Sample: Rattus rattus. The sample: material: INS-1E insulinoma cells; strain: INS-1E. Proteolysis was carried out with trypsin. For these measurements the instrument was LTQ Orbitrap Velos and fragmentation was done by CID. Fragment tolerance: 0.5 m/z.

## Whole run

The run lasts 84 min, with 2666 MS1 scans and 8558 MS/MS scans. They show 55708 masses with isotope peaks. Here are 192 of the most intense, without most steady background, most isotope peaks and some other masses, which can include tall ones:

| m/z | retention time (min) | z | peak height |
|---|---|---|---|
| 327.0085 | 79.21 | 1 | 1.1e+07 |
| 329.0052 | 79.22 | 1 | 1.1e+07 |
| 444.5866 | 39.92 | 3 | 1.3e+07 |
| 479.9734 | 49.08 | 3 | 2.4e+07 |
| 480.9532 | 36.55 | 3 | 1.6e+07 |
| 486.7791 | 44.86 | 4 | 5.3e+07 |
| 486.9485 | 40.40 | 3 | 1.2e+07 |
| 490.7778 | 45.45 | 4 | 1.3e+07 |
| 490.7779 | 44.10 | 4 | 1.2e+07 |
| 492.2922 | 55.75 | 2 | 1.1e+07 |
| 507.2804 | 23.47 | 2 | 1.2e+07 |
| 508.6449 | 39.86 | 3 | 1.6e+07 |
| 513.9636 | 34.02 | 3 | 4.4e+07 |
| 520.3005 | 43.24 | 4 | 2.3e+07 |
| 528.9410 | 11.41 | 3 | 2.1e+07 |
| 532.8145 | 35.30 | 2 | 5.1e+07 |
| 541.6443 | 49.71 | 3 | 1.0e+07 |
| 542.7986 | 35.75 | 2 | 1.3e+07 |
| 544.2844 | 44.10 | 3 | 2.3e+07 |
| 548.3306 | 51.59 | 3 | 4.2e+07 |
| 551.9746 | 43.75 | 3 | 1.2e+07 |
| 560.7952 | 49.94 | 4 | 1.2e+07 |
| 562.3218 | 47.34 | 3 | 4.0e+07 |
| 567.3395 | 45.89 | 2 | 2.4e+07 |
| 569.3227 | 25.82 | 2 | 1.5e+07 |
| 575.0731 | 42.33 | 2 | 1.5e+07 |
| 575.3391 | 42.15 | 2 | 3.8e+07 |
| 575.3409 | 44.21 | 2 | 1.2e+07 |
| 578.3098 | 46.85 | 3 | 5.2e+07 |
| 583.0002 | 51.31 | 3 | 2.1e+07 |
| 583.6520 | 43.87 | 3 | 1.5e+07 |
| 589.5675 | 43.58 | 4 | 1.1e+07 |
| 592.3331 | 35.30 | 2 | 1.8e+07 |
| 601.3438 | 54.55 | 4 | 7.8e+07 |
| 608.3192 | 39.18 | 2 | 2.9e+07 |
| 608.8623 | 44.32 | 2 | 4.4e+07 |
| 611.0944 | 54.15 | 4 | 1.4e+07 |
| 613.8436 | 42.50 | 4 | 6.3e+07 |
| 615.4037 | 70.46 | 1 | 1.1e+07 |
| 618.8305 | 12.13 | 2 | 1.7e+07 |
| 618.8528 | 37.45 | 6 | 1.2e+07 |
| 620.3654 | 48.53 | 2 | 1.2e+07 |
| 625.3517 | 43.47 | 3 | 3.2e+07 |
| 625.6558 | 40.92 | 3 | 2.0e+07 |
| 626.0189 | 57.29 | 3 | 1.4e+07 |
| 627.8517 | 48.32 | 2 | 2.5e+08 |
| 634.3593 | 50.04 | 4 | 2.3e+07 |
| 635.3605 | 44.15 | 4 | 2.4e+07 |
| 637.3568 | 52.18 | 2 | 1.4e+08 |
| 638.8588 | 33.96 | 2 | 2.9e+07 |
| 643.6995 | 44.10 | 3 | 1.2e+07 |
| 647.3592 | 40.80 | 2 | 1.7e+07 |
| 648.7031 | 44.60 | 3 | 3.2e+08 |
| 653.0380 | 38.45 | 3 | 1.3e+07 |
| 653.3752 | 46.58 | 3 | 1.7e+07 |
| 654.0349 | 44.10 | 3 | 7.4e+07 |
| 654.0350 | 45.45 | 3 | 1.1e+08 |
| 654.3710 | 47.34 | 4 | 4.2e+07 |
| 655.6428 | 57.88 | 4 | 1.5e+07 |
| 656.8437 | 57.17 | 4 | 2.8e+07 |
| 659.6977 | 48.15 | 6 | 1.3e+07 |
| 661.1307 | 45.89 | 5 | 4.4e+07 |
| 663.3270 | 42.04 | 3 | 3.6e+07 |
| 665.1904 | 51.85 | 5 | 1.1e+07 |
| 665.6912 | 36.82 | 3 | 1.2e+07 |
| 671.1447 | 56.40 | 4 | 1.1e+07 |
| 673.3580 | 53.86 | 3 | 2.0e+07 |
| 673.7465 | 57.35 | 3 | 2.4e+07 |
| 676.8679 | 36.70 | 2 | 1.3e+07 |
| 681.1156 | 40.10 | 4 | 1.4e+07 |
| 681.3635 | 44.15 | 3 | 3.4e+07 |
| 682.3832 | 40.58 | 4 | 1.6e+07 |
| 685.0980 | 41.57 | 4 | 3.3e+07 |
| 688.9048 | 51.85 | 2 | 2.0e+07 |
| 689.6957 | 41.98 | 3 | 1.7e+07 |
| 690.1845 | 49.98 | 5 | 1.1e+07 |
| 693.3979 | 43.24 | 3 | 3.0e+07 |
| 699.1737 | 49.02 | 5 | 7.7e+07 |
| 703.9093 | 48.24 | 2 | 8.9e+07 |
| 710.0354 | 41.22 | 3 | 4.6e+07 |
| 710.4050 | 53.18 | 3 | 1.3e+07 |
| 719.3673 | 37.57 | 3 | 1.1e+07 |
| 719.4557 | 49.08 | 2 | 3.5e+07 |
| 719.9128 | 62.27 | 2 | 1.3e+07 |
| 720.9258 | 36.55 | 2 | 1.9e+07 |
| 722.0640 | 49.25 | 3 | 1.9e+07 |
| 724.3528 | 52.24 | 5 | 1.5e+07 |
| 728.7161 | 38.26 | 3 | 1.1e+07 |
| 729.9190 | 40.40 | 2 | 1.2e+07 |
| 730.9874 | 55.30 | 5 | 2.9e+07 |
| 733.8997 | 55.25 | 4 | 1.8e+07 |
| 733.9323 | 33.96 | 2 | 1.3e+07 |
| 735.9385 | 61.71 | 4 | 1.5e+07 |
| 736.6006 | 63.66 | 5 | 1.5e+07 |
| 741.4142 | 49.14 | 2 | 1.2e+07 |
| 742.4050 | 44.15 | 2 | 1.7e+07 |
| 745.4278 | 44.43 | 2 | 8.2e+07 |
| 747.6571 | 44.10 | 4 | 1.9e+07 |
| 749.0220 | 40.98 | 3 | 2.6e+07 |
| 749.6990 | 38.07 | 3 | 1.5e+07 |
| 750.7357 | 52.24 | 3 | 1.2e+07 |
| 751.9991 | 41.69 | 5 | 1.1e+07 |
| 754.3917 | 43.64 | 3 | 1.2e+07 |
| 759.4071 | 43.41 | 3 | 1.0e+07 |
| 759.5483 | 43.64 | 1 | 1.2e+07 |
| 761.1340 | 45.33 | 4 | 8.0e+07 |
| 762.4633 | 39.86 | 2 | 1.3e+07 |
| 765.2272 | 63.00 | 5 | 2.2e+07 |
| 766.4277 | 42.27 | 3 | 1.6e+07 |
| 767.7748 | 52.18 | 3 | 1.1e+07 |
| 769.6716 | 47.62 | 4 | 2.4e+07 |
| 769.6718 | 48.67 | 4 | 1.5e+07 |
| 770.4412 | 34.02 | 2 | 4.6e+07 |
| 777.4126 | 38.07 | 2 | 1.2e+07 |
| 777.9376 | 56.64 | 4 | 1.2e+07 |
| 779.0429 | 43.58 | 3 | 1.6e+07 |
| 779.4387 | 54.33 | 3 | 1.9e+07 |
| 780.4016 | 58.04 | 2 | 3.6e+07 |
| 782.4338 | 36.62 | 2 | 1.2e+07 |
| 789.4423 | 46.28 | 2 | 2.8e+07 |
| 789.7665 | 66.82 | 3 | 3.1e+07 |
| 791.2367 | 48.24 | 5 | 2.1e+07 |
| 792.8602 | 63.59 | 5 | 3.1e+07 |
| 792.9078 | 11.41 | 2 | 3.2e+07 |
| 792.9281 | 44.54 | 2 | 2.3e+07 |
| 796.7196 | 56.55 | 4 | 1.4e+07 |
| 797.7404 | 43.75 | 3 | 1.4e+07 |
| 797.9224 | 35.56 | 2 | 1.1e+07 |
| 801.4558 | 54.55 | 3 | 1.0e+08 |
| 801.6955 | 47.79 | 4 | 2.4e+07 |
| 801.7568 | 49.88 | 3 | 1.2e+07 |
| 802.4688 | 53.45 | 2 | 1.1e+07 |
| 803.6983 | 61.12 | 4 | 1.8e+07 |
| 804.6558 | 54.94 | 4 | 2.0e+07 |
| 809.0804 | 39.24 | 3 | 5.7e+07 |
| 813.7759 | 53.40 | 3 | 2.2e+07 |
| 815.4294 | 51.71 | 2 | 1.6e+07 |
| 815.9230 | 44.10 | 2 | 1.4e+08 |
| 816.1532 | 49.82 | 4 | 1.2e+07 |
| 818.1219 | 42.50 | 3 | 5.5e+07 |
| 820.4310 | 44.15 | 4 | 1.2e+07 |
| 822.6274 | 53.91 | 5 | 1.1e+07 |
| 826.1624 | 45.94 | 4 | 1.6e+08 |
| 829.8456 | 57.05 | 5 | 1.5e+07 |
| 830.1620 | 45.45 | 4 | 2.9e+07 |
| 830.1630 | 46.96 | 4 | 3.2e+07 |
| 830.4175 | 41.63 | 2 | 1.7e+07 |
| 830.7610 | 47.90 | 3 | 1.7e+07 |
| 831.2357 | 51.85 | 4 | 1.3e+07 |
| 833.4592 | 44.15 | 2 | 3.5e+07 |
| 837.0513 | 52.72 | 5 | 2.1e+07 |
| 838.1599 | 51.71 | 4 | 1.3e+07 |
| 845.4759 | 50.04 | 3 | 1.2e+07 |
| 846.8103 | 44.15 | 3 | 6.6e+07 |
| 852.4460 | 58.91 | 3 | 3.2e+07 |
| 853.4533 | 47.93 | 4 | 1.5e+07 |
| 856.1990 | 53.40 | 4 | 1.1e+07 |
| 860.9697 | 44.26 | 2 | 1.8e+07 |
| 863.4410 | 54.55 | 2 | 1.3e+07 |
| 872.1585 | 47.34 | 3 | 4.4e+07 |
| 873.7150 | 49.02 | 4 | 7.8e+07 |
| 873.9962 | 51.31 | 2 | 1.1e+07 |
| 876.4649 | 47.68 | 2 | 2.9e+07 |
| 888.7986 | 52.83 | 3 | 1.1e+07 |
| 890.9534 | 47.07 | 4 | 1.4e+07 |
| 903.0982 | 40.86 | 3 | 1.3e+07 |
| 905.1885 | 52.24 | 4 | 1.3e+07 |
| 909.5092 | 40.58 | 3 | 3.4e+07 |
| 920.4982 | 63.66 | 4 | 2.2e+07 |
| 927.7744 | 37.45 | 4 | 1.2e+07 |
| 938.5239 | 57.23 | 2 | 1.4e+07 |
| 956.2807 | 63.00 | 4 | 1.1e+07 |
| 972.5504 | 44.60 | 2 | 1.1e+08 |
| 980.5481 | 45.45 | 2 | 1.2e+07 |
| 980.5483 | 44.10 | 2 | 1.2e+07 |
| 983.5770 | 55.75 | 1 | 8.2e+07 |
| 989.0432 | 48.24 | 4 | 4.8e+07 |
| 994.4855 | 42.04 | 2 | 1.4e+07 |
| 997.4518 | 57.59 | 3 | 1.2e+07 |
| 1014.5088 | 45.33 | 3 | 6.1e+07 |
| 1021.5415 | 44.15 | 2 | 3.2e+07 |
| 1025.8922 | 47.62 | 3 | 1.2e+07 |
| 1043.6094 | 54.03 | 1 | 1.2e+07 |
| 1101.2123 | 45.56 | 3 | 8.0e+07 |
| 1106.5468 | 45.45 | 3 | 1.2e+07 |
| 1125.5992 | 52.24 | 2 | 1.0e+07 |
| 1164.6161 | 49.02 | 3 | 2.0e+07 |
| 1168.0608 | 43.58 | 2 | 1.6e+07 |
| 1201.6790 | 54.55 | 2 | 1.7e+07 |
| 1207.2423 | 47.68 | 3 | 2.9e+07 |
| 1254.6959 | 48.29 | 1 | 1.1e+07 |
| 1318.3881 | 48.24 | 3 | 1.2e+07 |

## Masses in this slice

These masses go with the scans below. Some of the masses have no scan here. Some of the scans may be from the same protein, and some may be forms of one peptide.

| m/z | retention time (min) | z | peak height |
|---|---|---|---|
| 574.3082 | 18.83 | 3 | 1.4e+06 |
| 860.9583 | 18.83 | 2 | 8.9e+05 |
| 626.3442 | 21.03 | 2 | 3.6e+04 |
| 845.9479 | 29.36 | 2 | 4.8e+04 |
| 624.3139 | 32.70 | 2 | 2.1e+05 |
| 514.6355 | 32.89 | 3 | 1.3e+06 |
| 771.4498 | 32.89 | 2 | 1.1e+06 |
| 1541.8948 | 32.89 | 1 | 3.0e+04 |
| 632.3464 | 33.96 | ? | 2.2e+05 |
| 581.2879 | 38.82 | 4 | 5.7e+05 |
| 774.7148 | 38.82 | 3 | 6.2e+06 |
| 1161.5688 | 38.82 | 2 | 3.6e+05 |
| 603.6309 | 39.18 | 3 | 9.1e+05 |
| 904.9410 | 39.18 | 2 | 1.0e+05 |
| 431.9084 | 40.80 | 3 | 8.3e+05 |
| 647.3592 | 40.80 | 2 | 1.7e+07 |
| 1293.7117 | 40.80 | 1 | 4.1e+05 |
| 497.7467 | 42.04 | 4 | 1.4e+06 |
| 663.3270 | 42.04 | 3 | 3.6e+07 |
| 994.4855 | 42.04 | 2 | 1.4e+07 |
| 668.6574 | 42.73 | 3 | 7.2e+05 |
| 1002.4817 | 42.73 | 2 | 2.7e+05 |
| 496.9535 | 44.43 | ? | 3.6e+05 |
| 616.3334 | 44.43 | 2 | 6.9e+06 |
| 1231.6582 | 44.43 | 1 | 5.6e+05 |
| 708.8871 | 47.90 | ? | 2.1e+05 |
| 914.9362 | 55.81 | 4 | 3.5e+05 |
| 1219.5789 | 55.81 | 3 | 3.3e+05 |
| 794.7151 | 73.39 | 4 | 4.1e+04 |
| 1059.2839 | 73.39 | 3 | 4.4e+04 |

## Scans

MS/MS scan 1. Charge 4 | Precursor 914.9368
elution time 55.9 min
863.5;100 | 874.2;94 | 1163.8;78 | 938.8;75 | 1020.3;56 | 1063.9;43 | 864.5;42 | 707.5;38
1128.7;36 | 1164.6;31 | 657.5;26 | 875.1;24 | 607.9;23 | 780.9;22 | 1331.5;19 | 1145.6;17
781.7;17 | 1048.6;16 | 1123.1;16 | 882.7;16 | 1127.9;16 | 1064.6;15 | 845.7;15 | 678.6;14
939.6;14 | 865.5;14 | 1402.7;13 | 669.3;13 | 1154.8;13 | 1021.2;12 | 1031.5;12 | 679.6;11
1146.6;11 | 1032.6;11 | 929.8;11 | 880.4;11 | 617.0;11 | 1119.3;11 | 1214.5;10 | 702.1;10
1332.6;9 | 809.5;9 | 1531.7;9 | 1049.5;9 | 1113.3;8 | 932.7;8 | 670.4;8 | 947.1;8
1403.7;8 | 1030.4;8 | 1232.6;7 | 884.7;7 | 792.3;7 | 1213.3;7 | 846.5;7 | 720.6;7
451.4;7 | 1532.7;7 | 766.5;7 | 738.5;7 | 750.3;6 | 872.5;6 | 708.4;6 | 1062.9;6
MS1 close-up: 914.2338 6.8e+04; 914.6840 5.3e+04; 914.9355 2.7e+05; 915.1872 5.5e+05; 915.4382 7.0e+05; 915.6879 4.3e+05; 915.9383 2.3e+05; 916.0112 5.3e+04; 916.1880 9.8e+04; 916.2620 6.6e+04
Leading candidate: [Acetyl]-TNPSGHNLPANSVAESYEGEFGC[Carbamidomethyl]TLM[Oxidation]DLRK[iTRAQ8plex]
ID confidence: 0.99
Marked peaks: y1 451.4 | y3 720.6 | y9++ 707.5 | y10++ 780.9 | y11++ 845.7 | y12++ 874.2 | y13++ 938.8 | y14++ 1020.3 | y15++ 1063.9 | y17++ 1163.8 | y18++ 1213.3 | b7 750.3 | b8 863.5 | b10 1031.5 | b11 1145.6 | b12 1232.6 | b12++ 617.0 | b13 1331.5 | b14 1402.7 | b14++ 702.1 | b15 1531.7 | b15++ 766.5 | b12-H2O 1214.5 | b17-H2O++ 882.7 | b18-H2O++ 947.1 | y16++ or y28-H2O+++ 1127.9 | b8 13C 864.5 | b11 13C 1146.6 | b13 13C 1332.6 | b14 13C 1403.7 | b15 13C 1532.7

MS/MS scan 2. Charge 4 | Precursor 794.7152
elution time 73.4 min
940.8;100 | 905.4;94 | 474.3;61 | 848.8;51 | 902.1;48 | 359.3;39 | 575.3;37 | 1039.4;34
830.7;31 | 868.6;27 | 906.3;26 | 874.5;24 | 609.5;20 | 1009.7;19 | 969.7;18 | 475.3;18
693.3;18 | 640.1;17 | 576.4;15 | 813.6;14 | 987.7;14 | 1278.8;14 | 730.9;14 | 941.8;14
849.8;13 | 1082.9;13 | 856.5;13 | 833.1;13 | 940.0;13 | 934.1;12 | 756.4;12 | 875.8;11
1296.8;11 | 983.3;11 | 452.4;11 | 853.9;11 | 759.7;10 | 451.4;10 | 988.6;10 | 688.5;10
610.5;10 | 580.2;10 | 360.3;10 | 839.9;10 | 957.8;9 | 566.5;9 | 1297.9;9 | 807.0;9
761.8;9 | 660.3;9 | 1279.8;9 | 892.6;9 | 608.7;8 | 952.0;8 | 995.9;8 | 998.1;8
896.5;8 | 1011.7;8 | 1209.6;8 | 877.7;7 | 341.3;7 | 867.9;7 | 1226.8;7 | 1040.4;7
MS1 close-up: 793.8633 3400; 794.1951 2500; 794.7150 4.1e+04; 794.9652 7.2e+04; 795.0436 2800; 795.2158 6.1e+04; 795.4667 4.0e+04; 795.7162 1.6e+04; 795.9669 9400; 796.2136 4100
Leading candidate: [iTRAQ8plex]-QIGSVIRNPEILAIAPVLLDALTDPSR
ID confidence: 0.99
Marked peaks: y3 359.3 | y4 474.3 | y5 575.3 | y6 688.5 | y8 874.5 | y9 987.7 | y12 1296.8 | y16++ 833.1 | y25+++ 877.7 | b13++ 848.8 | b14++ 905.4 | b15++ 940.8 | b20++ 1209.6 | y3-H2O 341.3 | y8-H2O 856.5 | y3 13C 360.3 | y4 13C 475.3 | y5 13C 576.4 | y9 13C 988.6 | y12 13C 1297.9

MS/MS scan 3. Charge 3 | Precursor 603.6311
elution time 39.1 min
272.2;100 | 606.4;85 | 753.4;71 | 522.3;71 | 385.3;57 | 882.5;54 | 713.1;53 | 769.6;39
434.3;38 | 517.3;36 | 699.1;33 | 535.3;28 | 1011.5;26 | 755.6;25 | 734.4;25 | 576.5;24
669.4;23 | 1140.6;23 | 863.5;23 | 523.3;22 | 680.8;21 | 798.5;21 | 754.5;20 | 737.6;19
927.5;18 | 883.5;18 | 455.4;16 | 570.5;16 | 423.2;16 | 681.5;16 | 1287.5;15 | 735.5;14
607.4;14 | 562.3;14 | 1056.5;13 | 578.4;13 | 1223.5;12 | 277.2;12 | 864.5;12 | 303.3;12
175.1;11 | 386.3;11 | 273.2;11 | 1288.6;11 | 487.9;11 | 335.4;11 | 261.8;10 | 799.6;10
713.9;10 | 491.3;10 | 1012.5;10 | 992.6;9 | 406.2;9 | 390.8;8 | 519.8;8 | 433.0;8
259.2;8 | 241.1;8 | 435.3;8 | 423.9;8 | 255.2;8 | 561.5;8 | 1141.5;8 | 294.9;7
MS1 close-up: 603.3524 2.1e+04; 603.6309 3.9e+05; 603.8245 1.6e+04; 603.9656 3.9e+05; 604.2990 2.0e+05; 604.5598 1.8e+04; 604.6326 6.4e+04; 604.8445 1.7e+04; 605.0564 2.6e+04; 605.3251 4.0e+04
Leading candidate: [iTRAQ8plex]-ETAFEEEM[Oxidation]HLPR
ID confidence: 0.99
Marked peaks: y1 175.1 | y2 272.2 | y3 385.3 | y4 522.3 | y4++ 261.8 | y5 669.4 | y5++ 335.4 | y6 798.5 | y7 927.5 | y8 1056.5 | b1 434.3 | b2 535.3 | b3 606.4 | b4 753.4 | b5 882.5 | b6 1011.5 | b7 1140.6 | b8 1287.5 | b9++ 713.1 | b10++ 769.6 | y2-NH3 255.2 | y6-H2O++ 390.8 | y7-H2O++ 455.4 | y8-H2O++ 519.8 | b2-H2O 517.3 | a1 406.2 | a3 578.4 | y3 13C 386.3 | b1 13C 435.3 | y4 13C 523.3 | b3 13C 607.4 | b4 13C 754.5 | y6 13C 799.6 | b5 13C 883.5 | b6 13C 1012.5 | b7 13C 1141.5 | b8 13C 1288.6

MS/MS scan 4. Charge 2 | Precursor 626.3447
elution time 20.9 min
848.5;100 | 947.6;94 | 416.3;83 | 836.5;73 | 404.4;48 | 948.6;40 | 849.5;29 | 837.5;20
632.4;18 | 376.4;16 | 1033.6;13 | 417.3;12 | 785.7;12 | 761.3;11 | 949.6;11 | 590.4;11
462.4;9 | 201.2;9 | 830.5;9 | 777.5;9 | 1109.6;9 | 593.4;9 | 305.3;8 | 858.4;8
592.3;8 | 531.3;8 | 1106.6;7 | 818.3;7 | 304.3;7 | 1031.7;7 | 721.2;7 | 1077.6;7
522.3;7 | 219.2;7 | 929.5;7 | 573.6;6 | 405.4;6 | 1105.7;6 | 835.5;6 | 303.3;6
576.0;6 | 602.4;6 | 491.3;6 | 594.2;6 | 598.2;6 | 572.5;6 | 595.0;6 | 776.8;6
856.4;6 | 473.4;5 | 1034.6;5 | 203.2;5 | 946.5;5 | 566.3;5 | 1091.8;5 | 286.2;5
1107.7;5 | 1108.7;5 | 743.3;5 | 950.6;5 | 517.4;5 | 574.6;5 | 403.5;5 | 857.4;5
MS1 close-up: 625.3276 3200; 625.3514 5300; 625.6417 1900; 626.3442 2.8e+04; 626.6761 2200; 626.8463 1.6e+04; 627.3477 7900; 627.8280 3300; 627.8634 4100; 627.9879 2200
Leading candidate: [iTRAQ8plex]-VSETDIQR
ID confidence: 0.99
Marked peaks: y2 303.3 | y3 416.3 | y4 531.3 | y5 632.4 | y6 761.3 | y7 848.5 | b1 404.4 | b2 491.3 | b5 836.5 | b6 949.6 | b7 1077.6 | y2-NH3 286.2 | y7-H2O 830.5 | b2-H2O 473.4 | b3-H2O 602.4 | a1 376.4 | a3 592.3 | b1 13C 405.4 | y3 13C 417.3 | b5 13C 837.5 | y7 13C 849.5 | b6 13C 950.6

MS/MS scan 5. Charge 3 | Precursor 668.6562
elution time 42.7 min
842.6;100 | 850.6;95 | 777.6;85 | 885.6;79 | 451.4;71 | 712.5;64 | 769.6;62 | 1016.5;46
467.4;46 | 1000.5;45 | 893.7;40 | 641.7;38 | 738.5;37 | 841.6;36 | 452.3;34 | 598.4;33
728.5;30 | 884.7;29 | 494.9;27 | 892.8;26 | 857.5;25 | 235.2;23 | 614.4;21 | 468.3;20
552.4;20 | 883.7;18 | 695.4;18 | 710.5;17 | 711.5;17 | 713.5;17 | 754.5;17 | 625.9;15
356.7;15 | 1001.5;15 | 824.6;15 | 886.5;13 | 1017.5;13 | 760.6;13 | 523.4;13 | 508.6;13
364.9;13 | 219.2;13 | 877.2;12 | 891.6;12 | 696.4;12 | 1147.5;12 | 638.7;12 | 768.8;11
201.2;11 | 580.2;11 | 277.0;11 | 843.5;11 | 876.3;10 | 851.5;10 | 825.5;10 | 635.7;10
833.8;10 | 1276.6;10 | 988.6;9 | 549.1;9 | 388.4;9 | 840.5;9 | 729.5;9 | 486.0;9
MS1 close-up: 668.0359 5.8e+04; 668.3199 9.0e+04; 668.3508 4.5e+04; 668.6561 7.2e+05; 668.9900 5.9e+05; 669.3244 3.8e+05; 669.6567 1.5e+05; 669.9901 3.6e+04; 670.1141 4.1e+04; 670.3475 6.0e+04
Leading candidate: [iTRAQ8plex]-M[Oxidation]AGSAFDFENM[Dioxidation]K[iTRAQ8plex]
ID confidence: 0.90
Marked peaks: y1 451.4 | y2 614.4 | y3 728.5 | y3++ 364.9 | y4 857.5 | b2 523.4 | b3 580.2 | b5 738.5 | b6 885.6 | b7 1000.5 | b8 1147.5 | b9 1276.6 | b11++ 777.6 | y4-NH3 840.5 | a3 552.4 | y3-H2O or a5 710.5 | y3 13C 729.5 | b6 13C 886.5 | b7 13C 1001.5

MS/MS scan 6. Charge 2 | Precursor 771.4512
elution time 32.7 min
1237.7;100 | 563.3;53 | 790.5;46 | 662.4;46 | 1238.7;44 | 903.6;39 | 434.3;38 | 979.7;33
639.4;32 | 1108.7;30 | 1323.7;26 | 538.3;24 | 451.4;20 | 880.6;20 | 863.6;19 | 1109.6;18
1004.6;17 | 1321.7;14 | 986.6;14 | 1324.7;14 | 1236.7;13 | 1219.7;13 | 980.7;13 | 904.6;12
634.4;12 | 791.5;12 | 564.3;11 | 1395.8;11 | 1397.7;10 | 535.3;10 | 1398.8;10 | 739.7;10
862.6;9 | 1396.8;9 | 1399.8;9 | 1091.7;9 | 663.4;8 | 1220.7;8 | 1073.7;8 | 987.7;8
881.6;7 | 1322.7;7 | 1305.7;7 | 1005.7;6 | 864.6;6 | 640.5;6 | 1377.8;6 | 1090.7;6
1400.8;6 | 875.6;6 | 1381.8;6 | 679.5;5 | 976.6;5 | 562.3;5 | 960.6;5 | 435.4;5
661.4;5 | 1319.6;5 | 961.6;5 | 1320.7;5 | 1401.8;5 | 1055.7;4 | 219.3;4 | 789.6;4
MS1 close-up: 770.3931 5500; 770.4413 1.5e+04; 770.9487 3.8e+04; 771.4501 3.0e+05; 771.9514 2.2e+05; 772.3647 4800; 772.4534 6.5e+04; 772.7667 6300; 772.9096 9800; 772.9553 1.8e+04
Leading candidate: [iTRAQ8plex]-EEVQLTSK[iTRAQ8plex]
ID confidence: 0.99
Marked peaks: y1 451.4 | y2 538.3 | y3 639.4 | y5 880.6 | y6 979.7 | y7 1108.7 | b1 434.3 | b2 563.3 | b3 662.4 | b4 790.5 | b5 903.6 | b6 1004.6 | y5-H2O 862.6 | y5-NH3 863.6 | y7-H2O 1090.7 | b6-H2O 986.6 | b7-H2O 1073.7 | a2 535.3 | a3 634.4 | a5 875.6 | a6 976.6 | b7 or y7-NH3 1091.7 | b1 13C 435.4 | b2 13C 564.3 | y3 13C 640.5 | b3 13C 663.4 | b4 13C 791.5 | y5-NH3 13C 864.6 | y5 13C 881.6 | b5 13C 904.6 | y6 13C 980.7 | b6 13C 1005.7 | y7 13C 1109.6

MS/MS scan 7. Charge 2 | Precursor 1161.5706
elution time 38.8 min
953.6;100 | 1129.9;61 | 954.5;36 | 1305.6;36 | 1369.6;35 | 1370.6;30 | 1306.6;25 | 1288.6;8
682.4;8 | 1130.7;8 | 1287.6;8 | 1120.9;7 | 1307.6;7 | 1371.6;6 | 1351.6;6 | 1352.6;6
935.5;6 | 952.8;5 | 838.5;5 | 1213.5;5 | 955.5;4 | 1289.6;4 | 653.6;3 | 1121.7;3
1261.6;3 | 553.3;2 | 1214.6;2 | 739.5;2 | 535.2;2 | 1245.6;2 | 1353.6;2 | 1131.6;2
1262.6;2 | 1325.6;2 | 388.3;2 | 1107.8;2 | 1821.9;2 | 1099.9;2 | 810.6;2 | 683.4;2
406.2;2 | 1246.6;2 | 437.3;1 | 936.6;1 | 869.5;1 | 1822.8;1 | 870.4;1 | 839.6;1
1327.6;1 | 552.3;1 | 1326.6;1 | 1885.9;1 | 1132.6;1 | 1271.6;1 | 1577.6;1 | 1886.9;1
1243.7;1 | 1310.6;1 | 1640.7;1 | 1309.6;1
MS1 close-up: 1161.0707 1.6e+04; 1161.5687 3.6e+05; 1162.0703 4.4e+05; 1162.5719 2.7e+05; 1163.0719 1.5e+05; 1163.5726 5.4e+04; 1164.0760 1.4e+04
Leading candidate: [iTRAQ8plex]-TFEGVDPQTTSM[Oxidation]RDVYR
ID confidence: 0.99
Marked peaks: y3 437.3 | y4 552.3 | y11 1369.6 | b2 553.3 | b3 682.4 | b4 739.5 | b6 953.6 | y11-H2O 1351.6 | b6-H2O 935.5 | b9-H2O 1261.6 | b3 13C 683.4 | b6-H2O 13C 936.6 | b6 13C 954.5 | y11 13C 1370.6

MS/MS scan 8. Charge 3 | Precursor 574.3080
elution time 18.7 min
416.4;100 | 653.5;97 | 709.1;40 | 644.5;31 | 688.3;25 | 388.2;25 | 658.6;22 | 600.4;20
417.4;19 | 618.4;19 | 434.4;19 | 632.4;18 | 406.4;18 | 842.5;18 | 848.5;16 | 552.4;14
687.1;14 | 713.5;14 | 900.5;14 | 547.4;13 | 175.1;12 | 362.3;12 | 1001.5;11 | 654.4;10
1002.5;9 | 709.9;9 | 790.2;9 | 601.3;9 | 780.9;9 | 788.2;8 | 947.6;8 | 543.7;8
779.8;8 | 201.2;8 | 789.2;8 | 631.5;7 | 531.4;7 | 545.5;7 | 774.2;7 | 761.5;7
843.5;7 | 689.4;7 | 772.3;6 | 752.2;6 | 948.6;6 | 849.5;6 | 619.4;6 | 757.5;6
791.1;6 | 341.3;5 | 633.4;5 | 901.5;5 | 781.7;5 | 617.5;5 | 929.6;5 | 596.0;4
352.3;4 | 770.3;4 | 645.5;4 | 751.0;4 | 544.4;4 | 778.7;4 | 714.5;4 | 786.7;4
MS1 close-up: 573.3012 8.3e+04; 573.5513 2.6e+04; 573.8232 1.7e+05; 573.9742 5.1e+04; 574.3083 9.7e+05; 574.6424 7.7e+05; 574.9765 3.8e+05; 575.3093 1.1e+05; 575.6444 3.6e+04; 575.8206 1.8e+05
Against scan 4, this peptide measures about 469.23 Da heavier. The peaks in common include scan 4's y3, y4, y5, y6 and y7.
Leading candidate: [iTRAQ8plex]-TPDRVSETDIQR
ID confidence: 0.99
Marked peaks: y1 175.1 | y3 416.4 | y4 531.4 | y5 632.4 | y6 761.5 | y7 848.5 | y8 947.6 | y9++ 552.4 | y11++ 658.6 | b1 406.4 | b3 618.4 | b7++ 545.5 | b8++ 596.0 | b9++ 653.5 | b11++ 774.2 | b3-H2O 600.4 | b4-NH3 757.5 | b9-H2O++ 644.5 | y3 13C 417.4 | b3-H2O 13C 601.3 | b3 13C 619.4 | y5 13C 633.4 | y7 13C 849.5 | y8 13C 948.6

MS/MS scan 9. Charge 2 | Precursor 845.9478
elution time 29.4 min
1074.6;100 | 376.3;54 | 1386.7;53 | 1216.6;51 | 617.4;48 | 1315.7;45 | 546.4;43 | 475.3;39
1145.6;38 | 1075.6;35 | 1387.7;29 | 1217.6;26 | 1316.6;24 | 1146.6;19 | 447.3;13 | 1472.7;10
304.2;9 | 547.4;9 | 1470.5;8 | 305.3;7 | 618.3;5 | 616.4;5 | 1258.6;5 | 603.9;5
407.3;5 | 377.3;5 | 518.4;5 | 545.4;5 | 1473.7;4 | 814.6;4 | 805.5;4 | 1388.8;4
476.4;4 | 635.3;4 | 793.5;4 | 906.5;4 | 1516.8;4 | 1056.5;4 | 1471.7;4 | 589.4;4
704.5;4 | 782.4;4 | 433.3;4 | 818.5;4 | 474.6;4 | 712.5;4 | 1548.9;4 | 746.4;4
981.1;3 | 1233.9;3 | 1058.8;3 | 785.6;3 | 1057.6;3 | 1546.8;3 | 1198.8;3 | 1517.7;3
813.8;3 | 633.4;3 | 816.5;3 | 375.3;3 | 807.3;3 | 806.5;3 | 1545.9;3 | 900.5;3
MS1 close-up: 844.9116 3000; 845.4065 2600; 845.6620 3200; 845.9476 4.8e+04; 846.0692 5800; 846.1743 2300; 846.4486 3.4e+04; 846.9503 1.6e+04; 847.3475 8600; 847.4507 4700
Leading candidate: [iTRAQ8plex]-AVAAPATTAAEEER
ID confidence: 0.99
Marked peaks: y2 304.2 | y3 433.3 | y5 633.4 | y7 805.5 | y8 906.5 | y10 1074.6 | y11 1145.6 | y12 1216.6 | y13 1315.7 | b1 376.3 | b2 475.3 | b3 546.4 | b4 617.4 | b6 785.6 | b11 1258.6 | b13 1516.8 | y10-H2O 1056.5 | a2 447.3 | a3 518.4 | a4 589.4 | b1 13C 377.3 | b2 13C 476.4 | b3 13C 547.4 | b4 13C 618.3 | y10 13C 1075.6 | y11 13C 1146.6 | y12 13C 1217.6 | y13 13C 1316.6 | b13 13C 1517.7

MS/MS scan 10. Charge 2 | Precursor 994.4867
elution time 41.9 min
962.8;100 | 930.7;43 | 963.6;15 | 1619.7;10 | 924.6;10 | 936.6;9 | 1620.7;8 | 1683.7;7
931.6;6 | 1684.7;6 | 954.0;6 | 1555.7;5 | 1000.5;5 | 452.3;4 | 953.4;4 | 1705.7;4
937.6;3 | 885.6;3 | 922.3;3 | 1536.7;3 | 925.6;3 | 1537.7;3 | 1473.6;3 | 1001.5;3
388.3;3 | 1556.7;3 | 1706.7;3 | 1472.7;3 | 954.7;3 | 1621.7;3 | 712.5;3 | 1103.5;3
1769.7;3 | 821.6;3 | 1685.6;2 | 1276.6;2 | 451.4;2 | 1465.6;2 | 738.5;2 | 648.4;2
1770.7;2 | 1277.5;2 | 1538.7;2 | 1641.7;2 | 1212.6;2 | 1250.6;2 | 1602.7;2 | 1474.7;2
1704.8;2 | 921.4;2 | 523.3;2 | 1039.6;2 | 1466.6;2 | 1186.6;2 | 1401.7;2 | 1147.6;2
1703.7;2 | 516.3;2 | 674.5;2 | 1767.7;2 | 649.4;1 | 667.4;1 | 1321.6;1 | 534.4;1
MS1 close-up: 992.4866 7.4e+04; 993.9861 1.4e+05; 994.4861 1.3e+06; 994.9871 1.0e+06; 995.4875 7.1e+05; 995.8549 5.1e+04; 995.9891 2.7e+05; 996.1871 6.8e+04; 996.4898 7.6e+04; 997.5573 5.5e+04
Relative to scan 5, this peptide measures about 15.99 Da lighter. The peaks in common include that scan's b2, b5, b6, b7, b8, b9 and y1. Shifted by that mass: scan 5's y3 to 712.5.
Leading candidate: [iTRAQ8plex]-M[Oxidation]AGSAFDFENM[Oxidation]K[iTRAQ8plex]
ID confidence: 0.90
Marked peaks: y1 451.4 | y3 712.5 | y6 1103.5 | y10 1465.6 | y11 1536.7 | b1 452.3 | b2 523.3 | b4 667.4 | b5 738.5 | b6 885.6 | b7 1000.5 | b8 1147.6 | b9 1276.6 | b11 1537.7 | b7 13C 1001.5 | b9 13C 1277.5 | y10 13C 1466.6 | b11 13C 1538.7

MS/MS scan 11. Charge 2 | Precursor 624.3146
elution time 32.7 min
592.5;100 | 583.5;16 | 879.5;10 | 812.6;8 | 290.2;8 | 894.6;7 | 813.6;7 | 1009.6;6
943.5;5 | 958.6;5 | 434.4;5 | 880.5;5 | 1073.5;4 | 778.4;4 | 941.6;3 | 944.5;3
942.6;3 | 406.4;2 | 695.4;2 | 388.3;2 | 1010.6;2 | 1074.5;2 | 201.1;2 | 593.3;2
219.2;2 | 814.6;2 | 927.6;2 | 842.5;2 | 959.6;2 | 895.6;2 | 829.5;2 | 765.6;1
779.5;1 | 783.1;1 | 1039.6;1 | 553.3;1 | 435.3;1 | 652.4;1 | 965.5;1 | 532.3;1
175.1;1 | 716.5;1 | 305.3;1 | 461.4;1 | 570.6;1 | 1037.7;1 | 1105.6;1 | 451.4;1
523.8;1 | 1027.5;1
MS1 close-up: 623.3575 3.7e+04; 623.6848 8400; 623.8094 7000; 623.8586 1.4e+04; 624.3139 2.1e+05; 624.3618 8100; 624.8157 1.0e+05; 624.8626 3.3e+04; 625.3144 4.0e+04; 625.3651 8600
Leading candidate: [iTRAQ8plex]-TM[Oxidation]YLEDR
ID confidence: 0.90
Marked peaks: y2 290.2 | y5 695.4 | b1 406.4 | b4 829.5 | b5 958.6 | b6 1073.5 | b5 13C 959.6 | b6 13C 1074.5

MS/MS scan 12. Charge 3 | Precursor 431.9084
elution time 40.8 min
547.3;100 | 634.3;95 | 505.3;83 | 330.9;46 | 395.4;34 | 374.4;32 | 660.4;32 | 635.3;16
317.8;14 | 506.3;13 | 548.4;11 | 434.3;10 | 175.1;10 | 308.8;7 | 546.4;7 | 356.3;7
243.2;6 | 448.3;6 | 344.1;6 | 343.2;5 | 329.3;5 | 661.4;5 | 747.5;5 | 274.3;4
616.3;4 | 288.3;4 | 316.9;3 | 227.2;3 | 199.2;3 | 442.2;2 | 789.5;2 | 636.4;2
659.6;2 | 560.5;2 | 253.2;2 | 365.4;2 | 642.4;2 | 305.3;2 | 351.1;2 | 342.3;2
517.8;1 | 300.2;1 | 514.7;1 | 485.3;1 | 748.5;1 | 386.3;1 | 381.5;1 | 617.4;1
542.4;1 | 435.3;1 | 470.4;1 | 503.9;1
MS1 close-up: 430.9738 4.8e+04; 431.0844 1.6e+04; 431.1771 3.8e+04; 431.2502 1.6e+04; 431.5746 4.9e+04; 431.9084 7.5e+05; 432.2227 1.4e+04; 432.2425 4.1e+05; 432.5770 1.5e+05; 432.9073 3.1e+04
Leading candidate: [iTRAQ8plex]-EIIEGC[Carbamidomethyl]IR
ID confidence: 0.99
Marked peaks: y1 175.1 | y2 288.3 | y3 448.3 | y4 505.3 | y4++ 253.2 | y5 634.3 | y5++ 317.8 | y6 747.5 | y6++ 374.4 | b1 434.3 | b2 547.3 | b3 660.4 | b3++ 330.9 | b4 789.5 | b4++ 395.4 | b7++ 560.5 | y5-H2O 616.3 | b3-H2O 642.4 | b1 13C 435.3 | y4 13C 506.3 | b2 13C 548.4 | y5-H2O 13C 617.4 | y5 13C 635.3 | b3 13C 661.4 | y6 13C 748.5

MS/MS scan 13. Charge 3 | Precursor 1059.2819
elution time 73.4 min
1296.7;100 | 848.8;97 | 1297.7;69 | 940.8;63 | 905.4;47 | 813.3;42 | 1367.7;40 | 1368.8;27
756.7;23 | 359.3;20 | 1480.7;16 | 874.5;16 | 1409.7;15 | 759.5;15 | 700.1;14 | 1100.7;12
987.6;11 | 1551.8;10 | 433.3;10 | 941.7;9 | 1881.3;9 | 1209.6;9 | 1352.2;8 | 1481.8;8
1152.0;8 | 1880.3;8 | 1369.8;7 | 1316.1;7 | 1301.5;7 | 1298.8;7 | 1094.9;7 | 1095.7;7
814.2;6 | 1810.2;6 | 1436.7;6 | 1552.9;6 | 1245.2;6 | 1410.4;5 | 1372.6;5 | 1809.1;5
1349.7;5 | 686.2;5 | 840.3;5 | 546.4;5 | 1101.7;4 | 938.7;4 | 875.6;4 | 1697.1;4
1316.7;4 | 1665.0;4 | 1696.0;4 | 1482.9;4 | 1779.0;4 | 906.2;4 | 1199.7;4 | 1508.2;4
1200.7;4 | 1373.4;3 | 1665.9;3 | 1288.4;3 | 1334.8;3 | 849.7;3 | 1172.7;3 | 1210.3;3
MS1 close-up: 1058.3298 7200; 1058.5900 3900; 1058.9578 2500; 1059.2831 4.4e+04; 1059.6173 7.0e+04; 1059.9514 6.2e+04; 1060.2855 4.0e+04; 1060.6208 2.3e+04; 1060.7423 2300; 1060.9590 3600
Same neutral mass as scan 2, at another charge and at about the same time. Recurring here: that scan's b13++, b14++, b15++, b20++, y3, y8, y9 and y12.
Leading candidate: [iTRAQ8plex]-QIGSVIRNPEILAIAPVLLDALTDPSR
ID confidence: 0.99
Marked peaks: y3 359.3 | y7 759.5 | y8 874.5 | y9 987.6 | y10 1100.7 | y11 1199.7 | y12 1296.7 | y13 1367.7 | y14 1480.7 | y15 1551.8 | y16 1665.0 | b1 433.3 | b2 546.4 | b8 1172.7 | b10++ 700.1 | b11++ 756.7 | b12++ 813.3 | b13 1696.0 | b13++ 848.8 | b14 1809.1 | b14++ 905.4 | b15 1880.3 | b15++ 940.8 | b19++ 1152.0 | b20++ 1209.6 | b22++ 1301.5 | b23++ 1352.2 | b24++ 1409.7 | y13-H2O 1349.7 | y8 13C 875.6 | y10 13C 1101.7 | y12 13C 1297.7 | y13 13C 1368.8 | y14 13C 1481.8 | y15 13C 1552.9 | y16 13C 1665.9 | b13 13C 1697.1 | b14 13C 1810.2 | b15 13C 1881.3

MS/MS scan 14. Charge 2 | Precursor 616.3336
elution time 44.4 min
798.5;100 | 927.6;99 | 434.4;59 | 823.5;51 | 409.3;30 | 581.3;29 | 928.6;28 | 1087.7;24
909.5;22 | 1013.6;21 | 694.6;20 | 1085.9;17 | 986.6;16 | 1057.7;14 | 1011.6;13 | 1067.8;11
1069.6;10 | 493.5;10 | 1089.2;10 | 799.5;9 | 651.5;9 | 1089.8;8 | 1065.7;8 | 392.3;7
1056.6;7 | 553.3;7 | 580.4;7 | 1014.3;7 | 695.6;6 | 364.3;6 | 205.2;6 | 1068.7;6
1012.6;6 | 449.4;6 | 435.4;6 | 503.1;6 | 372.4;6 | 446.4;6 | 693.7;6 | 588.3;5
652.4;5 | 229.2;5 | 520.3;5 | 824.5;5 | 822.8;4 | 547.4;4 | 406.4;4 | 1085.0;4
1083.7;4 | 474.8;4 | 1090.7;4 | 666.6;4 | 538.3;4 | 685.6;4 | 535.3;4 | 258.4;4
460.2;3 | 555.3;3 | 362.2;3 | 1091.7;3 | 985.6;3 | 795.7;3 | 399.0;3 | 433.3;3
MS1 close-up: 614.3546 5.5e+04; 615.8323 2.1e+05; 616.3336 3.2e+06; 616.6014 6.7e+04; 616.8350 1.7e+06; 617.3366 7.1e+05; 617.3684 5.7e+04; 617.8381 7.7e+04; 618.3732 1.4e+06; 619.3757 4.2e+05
Leading candidate: [iTRAQ8plex]-EFLEYAR
ID confidence: 0.99
Marked peaks: y3 409.3 | y4 538.3 | y5 651.5 | y6 798.5 | b1 434.4 | b2 581.3 | b3 694.6 | b4 823.5 | b5 986.6 | b6 1057.7 | y2-NH3 229.2 | y3-NH3 392.3 | y4-H2O 520.3 | a1 406.4 | a3 666.6 | b1 13C 435.4 | y5 13C 652.4 | b3 13C 695.6 | y6 13C 799.5 | b4 13C 824.5

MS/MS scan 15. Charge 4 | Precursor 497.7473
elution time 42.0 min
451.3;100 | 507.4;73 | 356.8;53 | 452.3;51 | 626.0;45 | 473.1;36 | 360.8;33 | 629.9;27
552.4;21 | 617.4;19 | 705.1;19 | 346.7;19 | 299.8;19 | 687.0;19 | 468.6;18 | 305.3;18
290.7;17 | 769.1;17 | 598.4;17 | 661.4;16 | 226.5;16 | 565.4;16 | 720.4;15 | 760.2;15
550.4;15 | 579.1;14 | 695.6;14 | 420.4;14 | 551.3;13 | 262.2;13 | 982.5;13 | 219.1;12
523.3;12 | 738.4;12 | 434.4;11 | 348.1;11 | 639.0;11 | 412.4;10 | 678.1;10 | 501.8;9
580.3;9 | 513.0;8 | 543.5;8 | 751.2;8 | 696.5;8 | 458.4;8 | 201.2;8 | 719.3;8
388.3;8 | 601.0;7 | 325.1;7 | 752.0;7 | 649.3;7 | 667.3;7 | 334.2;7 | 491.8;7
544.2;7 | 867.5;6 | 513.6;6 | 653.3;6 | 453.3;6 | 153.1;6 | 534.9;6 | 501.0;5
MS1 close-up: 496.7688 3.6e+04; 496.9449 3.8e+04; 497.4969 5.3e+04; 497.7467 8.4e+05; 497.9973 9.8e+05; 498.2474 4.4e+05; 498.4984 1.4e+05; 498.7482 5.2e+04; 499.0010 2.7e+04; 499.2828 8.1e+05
The same neutral mass as scan 10, at another charge and at about the same time. Recurring here: that scan's b2, b4, b5 and y1.
Leading candidate: [iTRAQ8plex]-M[Oxidation]AGSAFDFENM[Oxidation]K[iTRAQ8plex]
ID confidence: 0.99
Marked peaks: y1 451.3 | y2 598.4 | y2++ 299.8 | y3++ 356.8 | y7++ 626.0 | y8++ 661.4 | y9++ 705.1 | y11++ 769.1 | b2 523.3 | b4 667.3 | b5 738.4 | b7++ 501.0 | b9++ 639.0 | b4-H2O 649.3 | b5-H2O 720.4 | b6-H2O 867.5 | b7-H2O 982.5 | b7-H2O++ 491.8 | b8-H2O++ 565.4 | b9-H2O++ 629.9 | b10-H2O++ 687.0 | b6-H2O++ or y1-NH3 434.4 | y6++ or a3 552.4

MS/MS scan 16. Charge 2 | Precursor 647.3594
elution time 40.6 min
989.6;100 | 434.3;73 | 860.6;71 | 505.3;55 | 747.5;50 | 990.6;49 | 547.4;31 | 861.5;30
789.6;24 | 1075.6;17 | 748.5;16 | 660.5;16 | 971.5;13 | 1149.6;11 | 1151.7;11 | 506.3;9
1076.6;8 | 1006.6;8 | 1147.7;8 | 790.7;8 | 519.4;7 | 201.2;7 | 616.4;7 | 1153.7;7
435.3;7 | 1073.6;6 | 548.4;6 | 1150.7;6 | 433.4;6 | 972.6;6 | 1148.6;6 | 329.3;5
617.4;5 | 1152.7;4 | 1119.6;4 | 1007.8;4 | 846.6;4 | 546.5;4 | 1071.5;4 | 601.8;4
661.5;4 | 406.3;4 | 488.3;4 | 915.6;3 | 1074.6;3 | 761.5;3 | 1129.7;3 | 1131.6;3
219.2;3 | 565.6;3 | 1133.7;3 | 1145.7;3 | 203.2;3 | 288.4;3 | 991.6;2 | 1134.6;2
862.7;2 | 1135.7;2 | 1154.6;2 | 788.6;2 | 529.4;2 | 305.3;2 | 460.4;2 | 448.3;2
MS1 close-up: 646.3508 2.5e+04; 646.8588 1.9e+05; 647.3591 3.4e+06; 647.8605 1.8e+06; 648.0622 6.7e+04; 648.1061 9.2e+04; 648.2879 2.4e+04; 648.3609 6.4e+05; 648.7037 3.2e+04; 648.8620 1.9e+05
Same neutral mass as scan 12, in a different charge state and at about the same time. The peaks in common include that scan's b1, b2, b3, b4, y2, y3, y4 and y6.
Leading candidate: [iTRAQ8plex]-EIIEGC[Carbamidomethyl]IR
ID confidence: 0.99
Marked peaks: y2 288.4 | y3 448.3 | y4 505.3 | y6 747.5 | y7 860.6 | b1 434.3 | b2 547.4 | b3 660.5 | b4 789.6 | b5 846.6 | b6 1006.6 | b7 1119.6 | y4-NH3 488.3 | y5-H2O 616.4 | b2-H2O 529.4 | a1 406.3 | a2 519.4 | a4 761.5 | b1 13C 435.3 | y4 13C 506.3 | b2 13C 548.4 | b3 13C 661.5 | y6 13C 748.5 | b4 13C 790.7 | y7 13C 861.5 | b6 13C 1007.8

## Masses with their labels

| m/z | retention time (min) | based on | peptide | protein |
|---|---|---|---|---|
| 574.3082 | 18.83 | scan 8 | [iTRAQ8plex]-TPDRVSETDIQR | Scg5 |
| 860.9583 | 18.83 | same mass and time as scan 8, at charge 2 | [iTRAQ8plex]-TPDRVSETDIQR | Scg5 |
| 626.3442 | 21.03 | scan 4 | [iTRAQ8plex]-VSETDIQR | Scg5 |
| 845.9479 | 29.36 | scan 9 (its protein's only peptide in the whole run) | [iTRAQ8plex]-AVAAPATTAAEEER | Slc7a5 (rests on one peptide) |
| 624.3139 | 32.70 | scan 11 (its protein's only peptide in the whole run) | [iTRAQ8plex]-TM[Oxidation]YLEDR | Rab6a (rests on one peptide) |
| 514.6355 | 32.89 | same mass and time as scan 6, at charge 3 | [iTRAQ8plex]-EEVQLTSK[iTRAQ8plex] | Gcn1 |
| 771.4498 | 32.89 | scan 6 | [iTRAQ8plex]-EEVQLTSK[iTRAQ8plex] | Gcn1 |
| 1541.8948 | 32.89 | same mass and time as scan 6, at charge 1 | [iTRAQ8plex]-EEVQLTSK[iTRAQ8plex] | Gcn1 |
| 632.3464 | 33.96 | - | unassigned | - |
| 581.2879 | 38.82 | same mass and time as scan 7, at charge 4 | [iTRAQ8plex]-TFEGVDPQTTSM[Oxidation]RDVYR | Gdi1 |
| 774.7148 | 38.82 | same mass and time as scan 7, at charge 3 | [iTRAQ8plex]-TFEGVDPQTTSM[Oxidation]RDVYR | Gdi1 |
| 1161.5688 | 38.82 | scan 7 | [iTRAQ8plex]-TFEGVDPQTTSM[Oxidation]RDVYR | Gdi1 |
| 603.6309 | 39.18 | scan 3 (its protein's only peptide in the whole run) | [iTRAQ8plex]-ETAFEEEM[Oxidation]HLPR | Gprc5b (rests on one peptide) |
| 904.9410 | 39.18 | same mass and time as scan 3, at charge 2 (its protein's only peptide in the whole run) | [iTRAQ8plex]-ETAFEEEM[Oxidation]HLPR | Gprc5b (rests on one peptide) |
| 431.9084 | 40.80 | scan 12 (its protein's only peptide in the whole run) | [iTRAQ8plex]-EIIEGC[Carbamidomethyl]IR | Wnk1 (or a close relative) (rests on one peptide) |
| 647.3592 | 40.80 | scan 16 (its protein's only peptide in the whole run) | [iTRAQ8plex]-EIIEGC[Carbamidomethyl]IR | Wnk1 (or a close relative) (rests on one peptide) |
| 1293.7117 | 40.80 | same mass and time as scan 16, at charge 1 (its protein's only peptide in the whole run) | [iTRAQ8plex]-EIIEGC[Carbamidomethyl]IR | Wnk1 (or a close relative) (rests on one peptide) |
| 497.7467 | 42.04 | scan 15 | [iTRAQ8plex]-M[Oxidation]AGSAFDFENM[Oxidation]K[iTRAQ8plex] | Gdi1 |
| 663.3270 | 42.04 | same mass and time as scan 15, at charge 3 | [iTRAQ8plex]-M[Oxidation]AGSAFDFENM[Oxidation]K[iTRAQ8plex] | Gdi1 |
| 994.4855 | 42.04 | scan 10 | [iTRAQ8plex]-M[Oxidation]AGSAFDFENM[Oxidation]K[iTRAQ8plex] | Gdi1 |
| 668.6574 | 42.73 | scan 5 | [iTRAQ8plex]-M[Oxidation]AGSAFDFENM[Dioxidation]K[iTRAQ8plex] | Gdi1 |
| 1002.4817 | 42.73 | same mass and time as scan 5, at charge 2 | [iTRAQ8plex]-M[Oxidation]AGSAFDFENM[Dioxidation]K[iTRAQ8plex] | Gdi1 |
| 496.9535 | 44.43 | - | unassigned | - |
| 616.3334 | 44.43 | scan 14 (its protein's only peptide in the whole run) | [iTRAQ8plex]-EFLEYAR | Mrpl45 (rests on one peptide) |
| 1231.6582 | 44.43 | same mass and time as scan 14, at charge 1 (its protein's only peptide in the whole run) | [iTRAQ8plex]-EFLEYAR | Mrpl45 (rests on one peptide) |
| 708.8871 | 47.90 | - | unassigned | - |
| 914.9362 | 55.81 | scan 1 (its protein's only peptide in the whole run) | [Acetyl]-TNPSGHNLPANSVAESYEGEFGC[Carbamidomethyl]TLM[Oxidation]DLRK[iTRAQ8plex] | Atp2b4 (rests on one peptide) |
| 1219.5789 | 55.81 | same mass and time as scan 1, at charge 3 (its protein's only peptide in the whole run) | [Acetyl]-TNPSGHNLPANSVAESYEGEFGC[Carbamidomethyl]TLM[Oxidation]DLRK[iTRAQ8plex] | Atp2b4 (rests on one peptide) |
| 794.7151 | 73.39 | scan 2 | [iTRAQ8plex]-QIGSVIRNPEILAIAPVLLDALTDPSR | Gcn1 |
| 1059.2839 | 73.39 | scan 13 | [iTRAQ8plex]-QIGSVIRNPEILAIAPVLLDALTDPSR | Gcn1 |

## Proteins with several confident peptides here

- Scans 2, 6 and 13: 2 peptides of Stalled ribosome sensor GCN1 (Gcn1, F1LRI5, Rattus norvegicus). These scans cover residues 822-829 and 1564-1590 of its 2671 residues.
- Scans 4 and 8: 2 peptides of Neuroendocrine protein 7B2 (Scg5, P27682, Rattus norvegicus). These scans cover residues 29-40 of its 210 residues.
- Scans 5, 7, 10 and 15: 2 peptides of Rab GDP dissociation inhibitor alpha (Gdi1, P50398, Rattus norvegicus). These scans cover residues 157-173 and 424-435 of its 447 residues.